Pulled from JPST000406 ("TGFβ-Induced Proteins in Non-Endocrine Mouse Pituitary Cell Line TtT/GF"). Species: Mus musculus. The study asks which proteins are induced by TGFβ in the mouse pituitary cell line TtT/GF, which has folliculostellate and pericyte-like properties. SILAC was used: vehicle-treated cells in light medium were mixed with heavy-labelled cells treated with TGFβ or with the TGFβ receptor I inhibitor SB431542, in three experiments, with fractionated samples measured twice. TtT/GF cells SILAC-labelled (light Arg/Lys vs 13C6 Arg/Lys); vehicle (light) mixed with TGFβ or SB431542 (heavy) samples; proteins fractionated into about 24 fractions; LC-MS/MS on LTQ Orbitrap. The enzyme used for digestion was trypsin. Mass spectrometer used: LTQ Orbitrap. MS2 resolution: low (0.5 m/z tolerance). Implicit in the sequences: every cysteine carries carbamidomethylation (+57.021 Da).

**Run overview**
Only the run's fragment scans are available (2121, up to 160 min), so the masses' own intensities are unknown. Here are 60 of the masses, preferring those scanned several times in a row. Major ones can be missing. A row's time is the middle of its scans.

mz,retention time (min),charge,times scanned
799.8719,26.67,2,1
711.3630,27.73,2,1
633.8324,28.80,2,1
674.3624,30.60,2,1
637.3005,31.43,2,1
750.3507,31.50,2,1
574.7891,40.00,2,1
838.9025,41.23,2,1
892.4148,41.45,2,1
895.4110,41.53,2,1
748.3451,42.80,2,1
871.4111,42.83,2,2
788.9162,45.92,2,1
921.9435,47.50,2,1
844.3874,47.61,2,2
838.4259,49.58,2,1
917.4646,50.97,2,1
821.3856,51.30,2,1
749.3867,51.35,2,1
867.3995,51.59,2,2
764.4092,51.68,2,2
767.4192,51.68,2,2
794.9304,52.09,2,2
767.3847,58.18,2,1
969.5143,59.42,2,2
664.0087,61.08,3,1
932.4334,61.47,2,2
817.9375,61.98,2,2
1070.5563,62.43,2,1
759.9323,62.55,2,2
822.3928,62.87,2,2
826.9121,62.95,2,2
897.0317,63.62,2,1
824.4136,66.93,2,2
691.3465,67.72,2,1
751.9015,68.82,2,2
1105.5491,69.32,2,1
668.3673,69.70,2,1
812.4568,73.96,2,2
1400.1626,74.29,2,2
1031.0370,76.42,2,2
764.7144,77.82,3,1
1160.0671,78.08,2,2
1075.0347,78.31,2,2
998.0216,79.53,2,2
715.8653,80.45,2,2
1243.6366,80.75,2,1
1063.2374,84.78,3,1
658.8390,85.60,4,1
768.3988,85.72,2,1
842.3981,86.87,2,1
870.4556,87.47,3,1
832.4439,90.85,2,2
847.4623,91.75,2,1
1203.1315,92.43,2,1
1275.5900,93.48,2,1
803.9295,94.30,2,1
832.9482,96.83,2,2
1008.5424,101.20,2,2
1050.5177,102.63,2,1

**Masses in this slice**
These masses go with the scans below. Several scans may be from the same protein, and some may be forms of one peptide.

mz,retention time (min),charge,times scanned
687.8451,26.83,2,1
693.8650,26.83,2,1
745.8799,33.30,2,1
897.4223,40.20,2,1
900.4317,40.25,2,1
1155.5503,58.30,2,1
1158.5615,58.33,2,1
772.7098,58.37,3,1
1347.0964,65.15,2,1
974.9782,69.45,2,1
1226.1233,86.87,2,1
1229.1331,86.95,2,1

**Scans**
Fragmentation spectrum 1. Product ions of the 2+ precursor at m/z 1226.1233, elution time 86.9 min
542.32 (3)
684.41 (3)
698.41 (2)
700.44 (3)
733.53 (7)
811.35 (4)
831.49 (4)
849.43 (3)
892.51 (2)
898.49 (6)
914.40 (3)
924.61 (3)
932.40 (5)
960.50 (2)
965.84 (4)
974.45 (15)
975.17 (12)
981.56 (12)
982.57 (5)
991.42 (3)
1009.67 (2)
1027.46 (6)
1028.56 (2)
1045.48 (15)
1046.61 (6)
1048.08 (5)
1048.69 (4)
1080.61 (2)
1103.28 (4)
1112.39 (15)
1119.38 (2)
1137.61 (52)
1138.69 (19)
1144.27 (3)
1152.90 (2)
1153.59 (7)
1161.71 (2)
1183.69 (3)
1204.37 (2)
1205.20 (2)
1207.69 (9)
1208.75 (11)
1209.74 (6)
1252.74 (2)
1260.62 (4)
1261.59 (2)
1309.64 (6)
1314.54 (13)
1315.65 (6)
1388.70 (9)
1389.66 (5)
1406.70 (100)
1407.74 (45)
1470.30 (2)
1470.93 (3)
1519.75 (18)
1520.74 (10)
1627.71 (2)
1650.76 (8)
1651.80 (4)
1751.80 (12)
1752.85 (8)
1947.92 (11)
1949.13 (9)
Fragment matches: 698.41: y(6); 924.61: y(8) +PE; 981.56: y(9) +G; 1080.61: y(10) +V; 1137.61: y(11) +G; 1309.64: y(13) +GD; 1406.70: y(14) +P; 1519.75: y(15) +L; 1650.76: y(16) +M; 1751.80: y(17) +T; 1947.92: y(19) +PV; 974.45: y(19)++; 1048.08: y(20)++ +F; 1112.39: y(22)++ +GA; 700.44: b(7); 932.40: b(9) +TM; 1045.48: b(10) +L; 1314.54: b(13) +PGD; 1388.70: y(14)-H2O; 914.40: b(9)-H2O; 1027.46: b(10)-H2O; 982.57: y(9) isotope; 1028.56: b(10)-H2O isotope; 1046.61: b(10) isotope; 1138.69: y(11) isotope; 1315.65: b(13) isotope; 1407.74: y(14) isotope; 1520.74: y(15) isotope; 1651.80: y(16) isotope; 1752.85: y(17) isotope
Best hit: VEGAFPVTMLPGDGVGPELMHAVK (confidence 99%)
Source protein: Isocitrate dehydrogenase [NAD] subunit, mitochondrial (Idh3b, Q91VA7)

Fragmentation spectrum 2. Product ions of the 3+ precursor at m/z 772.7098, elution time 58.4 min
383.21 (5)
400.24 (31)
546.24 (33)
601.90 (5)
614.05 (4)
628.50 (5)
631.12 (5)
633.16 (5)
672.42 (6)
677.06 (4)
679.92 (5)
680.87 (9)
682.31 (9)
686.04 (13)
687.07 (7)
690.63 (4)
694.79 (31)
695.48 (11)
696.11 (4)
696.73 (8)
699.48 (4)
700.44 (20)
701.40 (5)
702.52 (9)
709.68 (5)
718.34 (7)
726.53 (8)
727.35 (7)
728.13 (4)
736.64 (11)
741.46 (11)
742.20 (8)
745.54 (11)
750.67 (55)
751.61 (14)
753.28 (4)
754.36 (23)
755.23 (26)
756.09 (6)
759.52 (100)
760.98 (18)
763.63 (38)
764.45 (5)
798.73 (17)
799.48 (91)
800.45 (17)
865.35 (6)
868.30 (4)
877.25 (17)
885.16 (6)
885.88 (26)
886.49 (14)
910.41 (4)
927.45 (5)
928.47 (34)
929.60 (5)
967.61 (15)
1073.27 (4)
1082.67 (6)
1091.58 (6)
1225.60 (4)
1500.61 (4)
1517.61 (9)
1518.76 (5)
Fragment matches: 383.21: y(3) +TEK(+6); 546.24: y(4) +Y; 702.52: y(6) +GV; 799.48: y(7) +P; 400.24: y(7)++; 928.47: y(8) +E; 1091.58: y(9) +Y; 726.53: y(12)++ +MDN; 885.16: y(15)++ +TSE; 736.64: b(7); 865.35: b(8) +E; 1225.60: b(11) +MDN; 694.79: b(12)++ +Y; 1517.61: b(13) +E; 759.52: b(13)++; 885.88: b(16)++ +PGV; 967.61: b(17)++ +Y; 1082.67: b(19)++ +TE; 910.41: y(8)-H2O; 686.04: b(12)-H2O++; 750.67: b(13)-H2O++; 800.45: y(7) isotope; 929.60: y(8) isotope; 1518.76: b(13) isotope
Best hit: VIHVVTSEMDNYEPGVYTEK(+6) (confidence 99%)
Source protein: Catenin alpha-1 (Ctnna1, P26231)

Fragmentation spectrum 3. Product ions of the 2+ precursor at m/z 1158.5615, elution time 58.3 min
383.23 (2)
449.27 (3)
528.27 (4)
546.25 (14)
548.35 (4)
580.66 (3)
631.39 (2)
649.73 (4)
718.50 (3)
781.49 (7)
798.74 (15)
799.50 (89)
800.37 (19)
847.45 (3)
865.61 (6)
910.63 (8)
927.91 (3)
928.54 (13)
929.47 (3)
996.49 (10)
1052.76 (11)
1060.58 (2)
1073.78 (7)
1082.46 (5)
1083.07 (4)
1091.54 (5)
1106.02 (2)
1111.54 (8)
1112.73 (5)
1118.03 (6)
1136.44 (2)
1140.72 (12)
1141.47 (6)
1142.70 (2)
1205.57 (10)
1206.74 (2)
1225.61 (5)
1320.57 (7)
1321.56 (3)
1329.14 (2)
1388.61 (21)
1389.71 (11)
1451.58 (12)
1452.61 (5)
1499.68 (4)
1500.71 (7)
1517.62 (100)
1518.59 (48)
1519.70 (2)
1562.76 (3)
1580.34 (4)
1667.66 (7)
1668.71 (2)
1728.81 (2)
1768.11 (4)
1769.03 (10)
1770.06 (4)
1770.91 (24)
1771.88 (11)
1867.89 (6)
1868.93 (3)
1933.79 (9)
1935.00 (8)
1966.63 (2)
The same neutral mass as scan 2, in a different charge state and at about the same time. Recurring here: that scan's b(11), b(13), b(19)++, y(3), y(4), y(7), y(8) and y(9).
Fragment matches: 383.23: y(3) +TEK(+6); 546.25: y(4) +Y; 799.50: y(7) +PGV; 928.54: y(8) +E; 1091.54: y(9) +Y; 1205.57: y(10) +N; 1320.57: y(11) +D; 1451.58: y(12) +M; 1667.66: y(14) +SE; 1867.89: y(16) +VT; 1052.76: y(18)++ +HV; 449.27: b(4); 548.35: b(5) +V; 865.61: b(8) +TSE; 996.49: b(9) +M; 1111.54: b(10) +D; 1225.61: b(11) +N; 1388.61: b(12) +Y; 1517.62: b(13) +E; 1770.91: b(16) +PGV; 1933.79: b(17) +Y; 1082.46: b(19)++ +TE; 528.27: y(4)-H2O; 781.49: y(7)-H2O; 1562.76: y(13)-H2O; 631.39: b(6)-H2O; 718.50: b(7)-H2O; 847.45: b(8)-H2O; 1499.68: b(13)-H2O; 1500.71: b(13)-NH3; 800.37: y(7) isotope; 929.47: y(8) isotope; 1112.73: b(10) isotope; 1206.74: y(10) isotope; 1321.56: y(11) isotope; 1389.71: b(12) isotope; 1452.61: y(12) isotope; 1518.59: b(13) isotope; 1668.71: y(14) isotope; 1771.88: b(16) isotope; 1868.93: y(16) isotope
Best hit: VIHVVTSEMDNYEPGVYTEK(+6) (confidence 99%)
Source protein: Catenin alpha-1 (Ctnna1, P26231)

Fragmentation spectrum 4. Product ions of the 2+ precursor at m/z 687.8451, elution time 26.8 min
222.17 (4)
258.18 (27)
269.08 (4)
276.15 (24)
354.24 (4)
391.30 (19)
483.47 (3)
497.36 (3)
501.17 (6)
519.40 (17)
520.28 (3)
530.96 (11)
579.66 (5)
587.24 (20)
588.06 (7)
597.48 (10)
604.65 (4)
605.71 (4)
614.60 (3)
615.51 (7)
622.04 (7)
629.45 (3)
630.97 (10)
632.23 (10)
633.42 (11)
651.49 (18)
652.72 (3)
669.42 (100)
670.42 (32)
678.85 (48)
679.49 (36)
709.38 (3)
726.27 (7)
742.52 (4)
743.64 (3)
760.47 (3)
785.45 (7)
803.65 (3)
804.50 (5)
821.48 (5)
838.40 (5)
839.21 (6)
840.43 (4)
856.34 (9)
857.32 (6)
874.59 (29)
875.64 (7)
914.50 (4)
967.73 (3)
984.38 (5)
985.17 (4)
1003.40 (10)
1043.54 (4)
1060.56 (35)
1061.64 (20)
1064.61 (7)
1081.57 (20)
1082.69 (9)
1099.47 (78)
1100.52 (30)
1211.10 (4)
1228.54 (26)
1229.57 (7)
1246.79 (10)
Fragment matches: 276.15: y(2) +EK; 391.30: y(3) +D; 519.40: y(4) +K; 632.23: y(5) +I; 760.47: y(6) +Q; 874.59: y(7) +N; 1003.40: y(8) +E; 1060.56: y(9) +G; 530.96: y(9)++; 630.97: y(11)++ +SL; 856.34: b(9); 984.38: b(10) +K; 1099.47: b(11) +D; 1228.54: b(12) +E; 258.18: y(2)-H2O; 742.52: y(6)-H2O; 1043.54: y(9)-NH3; 354.24: b(5)-H2O; 726.27: b(8)-NH3; 838.40: b(9)-H2O; 1081.57: b(11)-H2O; 587.24: y(10)++ or a(7); 678.85: prec-H2O++; 520.28: y(4) isotope; 857.32: b(9) isotope; 875.64: y(7) isotope; 1061.64: y(9) isotope; 1082.69: b(11)-H2O isotope; 1100.52: b(11) isotope; 1229.57: b(12) isotope
Best hit: GGSLGENQIKDEK (confidence 99%)
Source protein: Caldesmon 1 (Cald1, E9QA16)

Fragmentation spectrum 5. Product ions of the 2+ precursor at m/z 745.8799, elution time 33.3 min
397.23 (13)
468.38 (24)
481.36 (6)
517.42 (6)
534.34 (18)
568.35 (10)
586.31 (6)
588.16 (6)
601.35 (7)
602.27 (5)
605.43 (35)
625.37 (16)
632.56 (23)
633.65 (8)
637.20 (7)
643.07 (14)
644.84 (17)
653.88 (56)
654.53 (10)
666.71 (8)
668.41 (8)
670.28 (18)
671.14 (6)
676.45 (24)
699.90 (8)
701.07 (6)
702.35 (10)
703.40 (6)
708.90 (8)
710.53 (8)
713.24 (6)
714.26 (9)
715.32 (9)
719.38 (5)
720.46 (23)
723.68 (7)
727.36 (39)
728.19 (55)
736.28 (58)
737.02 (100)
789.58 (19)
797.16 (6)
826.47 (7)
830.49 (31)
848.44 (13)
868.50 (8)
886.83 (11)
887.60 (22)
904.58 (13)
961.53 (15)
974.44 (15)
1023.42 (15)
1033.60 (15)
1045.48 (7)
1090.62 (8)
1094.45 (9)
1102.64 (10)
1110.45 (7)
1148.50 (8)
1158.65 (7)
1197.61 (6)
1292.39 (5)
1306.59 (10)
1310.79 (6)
Fragment matches: 468.38: y(4); 605.43: y(5) +H; 676.45: y(6) +A; 789.58: y(7) +L; 904.58: y(8) +D; 1033.60: y(9) +E; 517.42: y(9)++; 1148.50: y(10) +D; 625.37: y(11)++ +T; 1306.59: y(12) +G; 653.88: y(12)++; 710.53: y(13)++ +I; 702.35: b(7); 1023.42: b(10) +LAH; 1110.45: b(11) +S; 1197.61: b(12) +S; 1310.79: b(13) +I; 887.60: y(8)-NH3; 868.50: b(9)-H2O; 737.02: prec-H2O++; 703.40: b(7) isotope
Best hit: AIGTDEDLAHSSIR(+6) (confidence 99%)
Source protein: Cysteine desulfurase (Nfs1, Q9Z1J3)

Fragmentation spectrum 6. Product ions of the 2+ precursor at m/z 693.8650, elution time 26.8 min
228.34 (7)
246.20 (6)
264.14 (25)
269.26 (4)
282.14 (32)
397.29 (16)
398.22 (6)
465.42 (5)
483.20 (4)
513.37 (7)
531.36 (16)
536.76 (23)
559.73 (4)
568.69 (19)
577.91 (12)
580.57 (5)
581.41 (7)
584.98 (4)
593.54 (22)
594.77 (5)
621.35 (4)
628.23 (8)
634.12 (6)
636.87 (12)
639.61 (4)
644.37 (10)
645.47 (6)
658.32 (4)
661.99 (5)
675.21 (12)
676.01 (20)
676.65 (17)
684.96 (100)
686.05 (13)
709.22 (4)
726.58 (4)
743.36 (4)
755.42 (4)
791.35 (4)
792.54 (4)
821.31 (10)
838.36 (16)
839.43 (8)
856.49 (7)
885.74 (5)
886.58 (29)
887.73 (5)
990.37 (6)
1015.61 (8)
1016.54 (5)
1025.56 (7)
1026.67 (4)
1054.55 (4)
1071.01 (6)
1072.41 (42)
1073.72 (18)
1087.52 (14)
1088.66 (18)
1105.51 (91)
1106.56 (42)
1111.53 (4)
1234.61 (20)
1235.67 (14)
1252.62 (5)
Against scan 4, this peptide measures about 12.04 Da heavier. The peaks in common include that scan's b(9). Shifted by that mass: scan 4's y(4) to 531.36, y(5) to 644.37, y(7) to 886.58, y(8) to 1015.61, y(9) to 1072.41.
Fragment matches: 282.14: y(2) +EK(+6); 397.29: y(3) +D; 531.36: y(4) +K(+6); 644.37: y(5) +I; 886.58: y(7) +NQ; 1015.61: y(8) +E; 1072.41: y(9) +G; 536.76: y(9)++; 593.54: y(10)++ +L; 636.87: y(11)++ +S; 743.36: b(8); 856.49: b(9) +I; 990.37: b(10) +K(+6); 1105.51: b(11) +D; 1234.61: b(12) +E; 264.14: y(2)-H2O; 513.37: y(4)-H2O; 755.42: y(6)-NH3; 1054.55: y(9)-H2O; 483.20: b(6)-H2O; 838.36: b(9)-H2O; 1087.52: b(11)-H2O; 1088.66: b(11)-NH3; 684.96: prec-H2O++; 398.22: y(3) isotope; 887.73: y(7) isotope; 1016.54: y(8) isotope; 1106.56: b(11) isotope; 1235.67: b(12) isotope
Best hit: GGSLGENQIK(+6)DEK(+6) (confidence 99%)
Source protein: Caldesmon 1 (Cald1, E9QA16)

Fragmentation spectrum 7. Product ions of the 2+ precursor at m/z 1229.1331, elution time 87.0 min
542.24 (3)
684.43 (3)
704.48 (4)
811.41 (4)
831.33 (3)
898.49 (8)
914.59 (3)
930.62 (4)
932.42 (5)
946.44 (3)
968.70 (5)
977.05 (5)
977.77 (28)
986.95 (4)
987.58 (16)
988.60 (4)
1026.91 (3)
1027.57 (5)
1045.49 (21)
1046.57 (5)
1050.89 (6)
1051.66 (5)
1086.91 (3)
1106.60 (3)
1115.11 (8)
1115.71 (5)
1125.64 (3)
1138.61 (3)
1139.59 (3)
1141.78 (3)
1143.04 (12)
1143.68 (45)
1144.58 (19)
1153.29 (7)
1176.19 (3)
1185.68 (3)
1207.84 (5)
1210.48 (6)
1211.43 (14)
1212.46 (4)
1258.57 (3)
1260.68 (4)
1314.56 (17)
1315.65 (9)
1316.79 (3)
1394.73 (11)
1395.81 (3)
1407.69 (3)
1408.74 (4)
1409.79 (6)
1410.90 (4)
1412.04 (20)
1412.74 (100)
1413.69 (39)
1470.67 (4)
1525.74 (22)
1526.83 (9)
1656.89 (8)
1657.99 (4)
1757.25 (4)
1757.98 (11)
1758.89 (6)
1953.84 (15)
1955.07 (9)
Against scan 1, this peptide measures about 6.02 Da heavier. Shared peaks include scan 1's b(9), b(10) and b(13). Shifted by that mass: that scan's y(6) to 704.48, y(8) to 930.62, y(9) to 987.58, y(11) to 1143.68, y(14) to 1412.74.
Fragment matches: 704.48: y(6); 930.62: y(8) +PE; 987.58: y(9) +G; 1143.68: y(11) +GV; 1258.57: y(12) +D; 1412.74: y(14) +PG; 1525.74: y(15) +L; 1656.89: y(16) +M; 1757.98: y(17) +T; 1953.84: y(19) +PV; 977.77: y(19)++; 1115.11: y(22)++ +GAF; 932.42: b(9); 1045.49: b(10) +L; 1314.56: b(13) +PGD; 1470.67: b(15) +GV; 1394.73: y(14)-H2O; 914.59: b(9)-H2O; 1027.57: b(10)-H2O; 988.60: y(9) isotope; 1046.57: b(10) isotope; 1144.58: y(11) isotope; 1413.69: y(14) isotope; 1526.83: y(15) isotope; 1657.99: y(16) isotope; 1758.89: y(17) isotope
Best hit: VEGAFPVTMLPGDGVGPELMHAVK(+6) (confidence 99%)
Source protein: Isocitrate dehydrogenase [NAD] subunit, mitochondrial (Idh3b, Q91VA7)

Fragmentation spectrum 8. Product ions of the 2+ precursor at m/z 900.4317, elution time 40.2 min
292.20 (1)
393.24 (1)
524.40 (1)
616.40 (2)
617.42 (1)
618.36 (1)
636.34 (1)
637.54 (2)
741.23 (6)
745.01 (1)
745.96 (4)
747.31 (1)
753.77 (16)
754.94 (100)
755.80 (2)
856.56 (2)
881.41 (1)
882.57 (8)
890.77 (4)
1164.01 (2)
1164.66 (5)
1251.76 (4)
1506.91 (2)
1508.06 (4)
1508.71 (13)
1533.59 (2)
Fragment matches: 1164.66: y(10); 1251.76: y(11) +S; 1508.71: y(13) +PC; 754.94: y(13)++; 292.20: b(2) +YQ; 636.34: b(5) +PCS; 745.96: y(13)-H2O++; 618.36: b(5)-H2O
Best hit: YQPCSPSTQEELINK(+6) (confidence 90%)
Source protein: Elongation factor G, mitochondrial (Gfm1, Q8K0D5)

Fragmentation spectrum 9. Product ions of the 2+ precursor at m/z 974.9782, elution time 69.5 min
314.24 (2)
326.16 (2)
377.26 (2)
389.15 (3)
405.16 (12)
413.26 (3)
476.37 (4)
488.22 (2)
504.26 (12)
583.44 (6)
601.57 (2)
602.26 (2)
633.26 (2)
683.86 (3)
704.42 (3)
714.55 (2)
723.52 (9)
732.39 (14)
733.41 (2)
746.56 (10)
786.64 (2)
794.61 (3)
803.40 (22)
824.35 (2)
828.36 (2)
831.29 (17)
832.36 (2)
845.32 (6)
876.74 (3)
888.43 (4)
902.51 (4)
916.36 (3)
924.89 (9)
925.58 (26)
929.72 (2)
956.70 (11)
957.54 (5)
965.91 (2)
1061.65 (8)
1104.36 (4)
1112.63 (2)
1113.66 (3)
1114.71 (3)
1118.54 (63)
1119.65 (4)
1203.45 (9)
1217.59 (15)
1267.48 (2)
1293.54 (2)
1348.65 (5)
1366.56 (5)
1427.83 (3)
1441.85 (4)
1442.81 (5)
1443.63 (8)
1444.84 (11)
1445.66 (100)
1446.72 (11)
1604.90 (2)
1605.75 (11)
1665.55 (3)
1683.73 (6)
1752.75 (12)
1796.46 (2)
Fragment matches: 746.56: y(6); 845.32: y(7) +V; 1061.65: y(9) +SE; 1118.54: y(10) +G; 1217.59: y(11) +V; 1445.66: y(13) +PM; 723.52: y(13)++; 1605.75: y(14) +C; 1752.75: y(15) +F; 925.58: y(16)++ +P; 504.26: b(4); 732.39: b(6) +PM; 831.29: b(7) +V; 888.43: b(8) +G; 1104.36: b(10) +SE; 1203.45: b(11) +V; 1366.56: b(12) +Y; 1683.73: b(15) +STE; 377.26: y(3)-H2O; 1427.83: y(13)-H2O; 326.16: b(3)-H2O; 1665.55: b(15)-H2O; 476.37: a(4); 704.42: a(6); 803.40: a(7) or y(14)++; 965.91: prec-H2O++; 733.41: b(6) isotope; 832.36: b(7) isotope; 1119.65: y(10) isotope; 1446.72: y(13) isotope
Best hit: VPFCPMVGSEVYSTEIK(+6) (confidence 99%)
Source protein: RuvB-like 1 (Ruvbl1, P60122)

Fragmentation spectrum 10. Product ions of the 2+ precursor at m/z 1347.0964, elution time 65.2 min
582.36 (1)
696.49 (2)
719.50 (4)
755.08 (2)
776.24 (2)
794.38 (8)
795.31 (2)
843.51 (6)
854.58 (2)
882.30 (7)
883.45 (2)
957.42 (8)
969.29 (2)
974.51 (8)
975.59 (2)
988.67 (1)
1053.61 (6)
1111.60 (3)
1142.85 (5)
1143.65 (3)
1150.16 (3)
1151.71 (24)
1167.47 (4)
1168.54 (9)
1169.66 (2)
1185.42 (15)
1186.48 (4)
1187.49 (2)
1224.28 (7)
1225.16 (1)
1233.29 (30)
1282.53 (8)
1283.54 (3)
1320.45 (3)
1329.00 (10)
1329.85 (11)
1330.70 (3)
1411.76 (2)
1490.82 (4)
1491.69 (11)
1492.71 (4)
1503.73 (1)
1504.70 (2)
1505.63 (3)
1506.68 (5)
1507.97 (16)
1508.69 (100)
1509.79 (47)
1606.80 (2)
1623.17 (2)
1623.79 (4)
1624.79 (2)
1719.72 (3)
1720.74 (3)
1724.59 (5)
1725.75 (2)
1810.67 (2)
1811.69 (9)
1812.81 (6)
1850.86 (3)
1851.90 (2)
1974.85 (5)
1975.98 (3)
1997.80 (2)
Fragment matches: 582.36: y(4); 696.49: y(5) +N; 843.51: y(6) +F; 974.51: y(7) +M; 1111.60: y(8) +H; 1168.54: y(9) +G; 1508.69: y(12) +PEN; 1623.79: y(13) +D; 1724.59: y(14) +T; 1811.69: y(15) +S; 1974.85: y(16) +Y; 1151.71: y(19)++ +PVM; 1233.29: y(20)++ +Y; 719.50: b(6); 882.30: b(7) +Y; 1185.42: b(10) +STD; 1719.72: b(15); 1850.86: b(16) +M; 1997.80: b(17) +F; 957.42: y(7)-NH3; 1490.82: y(12)-H2O; 1491.69: y(12)-NH3; 1167.47: b(10)-H2O; 1282.53: y(10) or b(11); 883.45: b(7) isotope; 975.59: y(7) isotope; 1169.66: y(9) isotope; 1186.48: b(10) isotope; 1492.71: y(12)-NH3 isotope; 1509.79: y(12) isotope; 1624.79: y(13) isotope; 1720.74: b(15) isotope; 1725.75: y(14) isotope; 1812.81: y(15) isotope; 1851.90: b(16) isotope; 1975.98: y(16) isotope
Best hit: VEYPVMYSTDPENGHMFNCIQR(+6) (confidence 99%)
Source protein: Glutathione S-transferase 3, mitochondrial (Mgst3, Q9CPU4)

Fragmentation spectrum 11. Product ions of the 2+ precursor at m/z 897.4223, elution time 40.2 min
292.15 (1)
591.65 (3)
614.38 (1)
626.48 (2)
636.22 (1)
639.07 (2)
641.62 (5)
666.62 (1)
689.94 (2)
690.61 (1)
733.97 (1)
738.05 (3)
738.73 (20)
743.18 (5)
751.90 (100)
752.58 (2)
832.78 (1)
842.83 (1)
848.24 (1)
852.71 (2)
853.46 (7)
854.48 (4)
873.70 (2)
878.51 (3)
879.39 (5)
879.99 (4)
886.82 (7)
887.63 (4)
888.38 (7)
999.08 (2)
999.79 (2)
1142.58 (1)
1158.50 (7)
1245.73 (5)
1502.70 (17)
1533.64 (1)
Relative to scan 8, this peptide measures about 6.02 Da lighter. Recurring here: scan 8's b(2). Moved by the same mass, divided by the ion's charge: scan 8's y(10) to 1158.50, y(11) to 1245.73, y(13) to 1502.70, y(13)++ to 751.90.
Fragment matches: 1158.50: y(10); 1245.73: y(11) +S; 1502.70: y(13) +PC; 751.90: y(13)++; 292.15: b(2) +YQ; 1533.64: b(13); 743.18: y(13)-H2O++; 888.38: prec-H2O++
Best hit: YQPCSPSTQEELINK (confidence 90%)
Source protein: Elongation factor G, mitochondrial (Gfm1, Q8K0D5)

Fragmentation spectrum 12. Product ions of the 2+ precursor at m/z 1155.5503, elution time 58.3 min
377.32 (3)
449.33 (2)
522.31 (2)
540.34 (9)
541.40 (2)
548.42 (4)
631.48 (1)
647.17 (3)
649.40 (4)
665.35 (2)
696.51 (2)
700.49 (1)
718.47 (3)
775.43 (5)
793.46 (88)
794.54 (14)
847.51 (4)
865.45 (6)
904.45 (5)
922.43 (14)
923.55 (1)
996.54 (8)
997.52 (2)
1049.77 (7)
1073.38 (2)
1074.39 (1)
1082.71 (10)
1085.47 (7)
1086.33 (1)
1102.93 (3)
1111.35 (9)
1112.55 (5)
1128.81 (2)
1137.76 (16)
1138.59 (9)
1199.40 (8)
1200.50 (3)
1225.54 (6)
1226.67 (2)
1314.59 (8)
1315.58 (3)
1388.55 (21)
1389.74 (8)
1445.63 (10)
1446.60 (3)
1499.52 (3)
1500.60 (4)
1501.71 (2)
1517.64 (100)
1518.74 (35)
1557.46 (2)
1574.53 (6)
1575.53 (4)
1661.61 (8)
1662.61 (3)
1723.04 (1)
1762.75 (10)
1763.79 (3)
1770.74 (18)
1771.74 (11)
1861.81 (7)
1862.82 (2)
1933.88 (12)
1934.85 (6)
Against scan 2, the neutral mass is about 6.02 Da lighter. Shared peaks include that scan's b(8), b(11), b(13) and b(19)++. Moved by the same mass: that scan's y(3) to 377.32, y(4) to 540.34, y(6) to 696.51, y(7) to 793.46, y(8) to 922.43.
Fragment matches: 377.32: y(3) +TEK; 540.34: y(4) +Y; 696.51: y(6) +GV; 793.46: y(7) +P; 922.43: y(8) +E; 1085.47: y(9) +Y; 1199.40: y(10) +N; 1314.59: y(11) +D; 1445.63: y(12) +M; 1574.53: y(13) +E; 1661.61: y(14) +S; 1762.75: y(15) +T; 1861.81: y(16) +V; 449.33: b(4); 548.42: b(5) +V; 649.40: b(6) +T; 865.45: b(8) +SE; 996.54: b(9) +M; 1111.35: b(10) +D; 1225.54: b(11) +N; 1388.55: b(12) +Y; 1517.64: b(13) +E; 1770.74: b(16) +PGV; 1933.88: b(17) +Y; 1082.71: b(19)++ +TE; 522.31: y(4)-H2O; 775.43: y(7)-H2O; 904.45: y(8)-H2O; 718.47: b(7)-H2O; 847.51: b(8)-H2O; 1499.52: b(13)-H2O; 1500.60: b(13)-NH3; 541.40: y(4) isotope; 794.54: y(7) isotope; 923.55: y(8) isotope; 997.52: b(9) isotope; 1086.33: y(9) isotope; 1112.55: b(10) isotope; 1200.50: y(10) isotope; 1226.67: b(11) isotope; 1315.58: y(11) isotope; 1389.74: b(12) isotope; 1446.60: y(12) isotope; 1501.71: b(13)-NH3 isotope; 1518.74: b(13) isotope; 1575.53: y(13) isotope; 1662.61: y(14) isotope; 1763.79: y(15) isotope; 1771.74: b(16) isotope; 1862.82: y(16) isotope; 1934.85: b(17) isotope
Best hit: VIHVVTSEMDNYEPGVYTEK (confidence 99%)
Source protein: Catenin alpha-1 (Ctnna1, P26231)

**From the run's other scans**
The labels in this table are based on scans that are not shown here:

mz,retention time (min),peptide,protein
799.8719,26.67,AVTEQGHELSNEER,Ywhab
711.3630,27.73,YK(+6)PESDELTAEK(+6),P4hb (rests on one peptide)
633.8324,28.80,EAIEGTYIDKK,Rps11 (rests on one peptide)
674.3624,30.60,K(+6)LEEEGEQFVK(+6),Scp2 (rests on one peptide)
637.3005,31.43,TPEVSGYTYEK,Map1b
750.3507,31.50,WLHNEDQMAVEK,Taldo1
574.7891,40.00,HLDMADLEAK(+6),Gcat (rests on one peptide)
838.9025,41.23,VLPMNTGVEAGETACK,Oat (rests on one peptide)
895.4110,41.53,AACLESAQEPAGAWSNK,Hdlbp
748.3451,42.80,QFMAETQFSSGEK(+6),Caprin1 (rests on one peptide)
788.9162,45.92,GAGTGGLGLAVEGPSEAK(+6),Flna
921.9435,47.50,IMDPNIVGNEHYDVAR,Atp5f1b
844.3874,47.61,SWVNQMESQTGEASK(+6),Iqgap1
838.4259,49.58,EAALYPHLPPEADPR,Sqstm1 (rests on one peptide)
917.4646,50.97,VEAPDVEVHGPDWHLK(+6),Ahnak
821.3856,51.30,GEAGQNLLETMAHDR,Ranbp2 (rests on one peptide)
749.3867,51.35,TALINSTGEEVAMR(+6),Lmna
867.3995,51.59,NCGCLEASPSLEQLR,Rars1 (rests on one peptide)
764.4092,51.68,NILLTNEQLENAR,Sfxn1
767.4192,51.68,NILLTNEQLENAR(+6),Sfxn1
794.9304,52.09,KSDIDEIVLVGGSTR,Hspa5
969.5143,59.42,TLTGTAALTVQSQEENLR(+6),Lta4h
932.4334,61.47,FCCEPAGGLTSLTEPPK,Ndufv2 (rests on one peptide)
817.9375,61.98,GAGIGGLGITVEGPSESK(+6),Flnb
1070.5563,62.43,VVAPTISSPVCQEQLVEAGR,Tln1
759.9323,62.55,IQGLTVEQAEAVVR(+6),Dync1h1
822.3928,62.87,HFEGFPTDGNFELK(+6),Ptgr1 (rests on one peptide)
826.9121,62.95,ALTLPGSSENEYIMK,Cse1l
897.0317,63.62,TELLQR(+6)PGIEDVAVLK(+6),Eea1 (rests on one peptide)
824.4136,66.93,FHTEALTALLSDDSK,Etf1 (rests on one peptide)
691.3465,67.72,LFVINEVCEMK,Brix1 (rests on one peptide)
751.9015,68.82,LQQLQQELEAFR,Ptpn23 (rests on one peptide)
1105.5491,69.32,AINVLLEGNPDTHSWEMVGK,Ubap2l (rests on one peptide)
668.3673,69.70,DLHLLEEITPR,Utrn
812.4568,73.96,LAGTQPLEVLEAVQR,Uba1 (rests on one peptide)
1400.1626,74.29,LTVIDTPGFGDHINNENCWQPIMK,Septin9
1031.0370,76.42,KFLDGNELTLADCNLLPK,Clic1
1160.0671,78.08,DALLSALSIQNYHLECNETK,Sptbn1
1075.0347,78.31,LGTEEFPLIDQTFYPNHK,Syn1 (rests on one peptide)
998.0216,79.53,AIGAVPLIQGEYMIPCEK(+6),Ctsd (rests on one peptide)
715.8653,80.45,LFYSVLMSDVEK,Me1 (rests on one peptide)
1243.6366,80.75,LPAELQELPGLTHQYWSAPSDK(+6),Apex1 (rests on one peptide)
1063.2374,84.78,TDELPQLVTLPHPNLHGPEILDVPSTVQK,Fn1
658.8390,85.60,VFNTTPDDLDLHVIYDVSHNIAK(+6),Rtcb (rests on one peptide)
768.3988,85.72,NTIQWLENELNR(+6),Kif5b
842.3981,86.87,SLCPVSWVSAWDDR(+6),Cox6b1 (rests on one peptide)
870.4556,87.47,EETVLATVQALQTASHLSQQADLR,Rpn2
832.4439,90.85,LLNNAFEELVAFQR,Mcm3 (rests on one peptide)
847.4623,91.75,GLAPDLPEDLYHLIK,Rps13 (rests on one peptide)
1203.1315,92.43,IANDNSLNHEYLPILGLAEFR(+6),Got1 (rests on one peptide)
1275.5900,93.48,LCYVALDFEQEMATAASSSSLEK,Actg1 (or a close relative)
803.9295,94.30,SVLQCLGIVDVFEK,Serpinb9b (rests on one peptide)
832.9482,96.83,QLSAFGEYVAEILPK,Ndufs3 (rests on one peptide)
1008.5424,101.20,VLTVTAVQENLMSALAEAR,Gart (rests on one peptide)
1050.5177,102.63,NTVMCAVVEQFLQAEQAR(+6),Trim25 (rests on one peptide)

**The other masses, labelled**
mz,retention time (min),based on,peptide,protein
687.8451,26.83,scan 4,GGSLGENQIKDEK,Cald1
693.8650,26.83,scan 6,GGSLGENQIK(+6)DEK(+6),Cald1
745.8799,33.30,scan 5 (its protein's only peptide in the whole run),AIGTDEDLAHSSIR(+6),Nfs1 (rests on one peptide)
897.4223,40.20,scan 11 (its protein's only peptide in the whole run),YQPCSPSTQEELINK,Gfm1 (rests on one peptide)
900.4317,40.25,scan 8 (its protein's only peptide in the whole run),YQPCSPSTQEELINK(+6),Gfm1 (rests on one peptide)
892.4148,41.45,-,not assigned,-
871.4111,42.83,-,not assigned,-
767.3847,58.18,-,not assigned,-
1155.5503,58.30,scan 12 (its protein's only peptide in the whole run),VIHVVTSEMDNYEPGVYTEK,Ctnna1 (rests on one peptide)
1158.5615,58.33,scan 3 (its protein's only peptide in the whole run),VIHVVTSEMDNYEPGVYTEK(+6),Ctnna1 (rests on one peptide)
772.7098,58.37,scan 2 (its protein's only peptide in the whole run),VIHVVTSEMDNYEPGVYTEK(+6),Ctnna1 (rests on one peptide)
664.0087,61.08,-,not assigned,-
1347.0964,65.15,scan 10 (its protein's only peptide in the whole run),VEYPVMYSTDPENGHMFNCIQR(+6),Mgst3 (rests on one peptide)
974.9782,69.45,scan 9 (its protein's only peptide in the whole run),VPFCPMVGSEVYSTEIK(+6),Ruvbl1 (rests on one peptide)
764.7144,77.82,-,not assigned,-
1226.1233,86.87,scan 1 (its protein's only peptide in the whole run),VEGAFPVTMLPGDGVGPELMHAVK,Idh3b (rests on one peptide)
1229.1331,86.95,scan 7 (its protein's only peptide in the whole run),VEGAFPVTMLPGDGVGPELMHAVK(+6),Idh3b (rests on one peptide)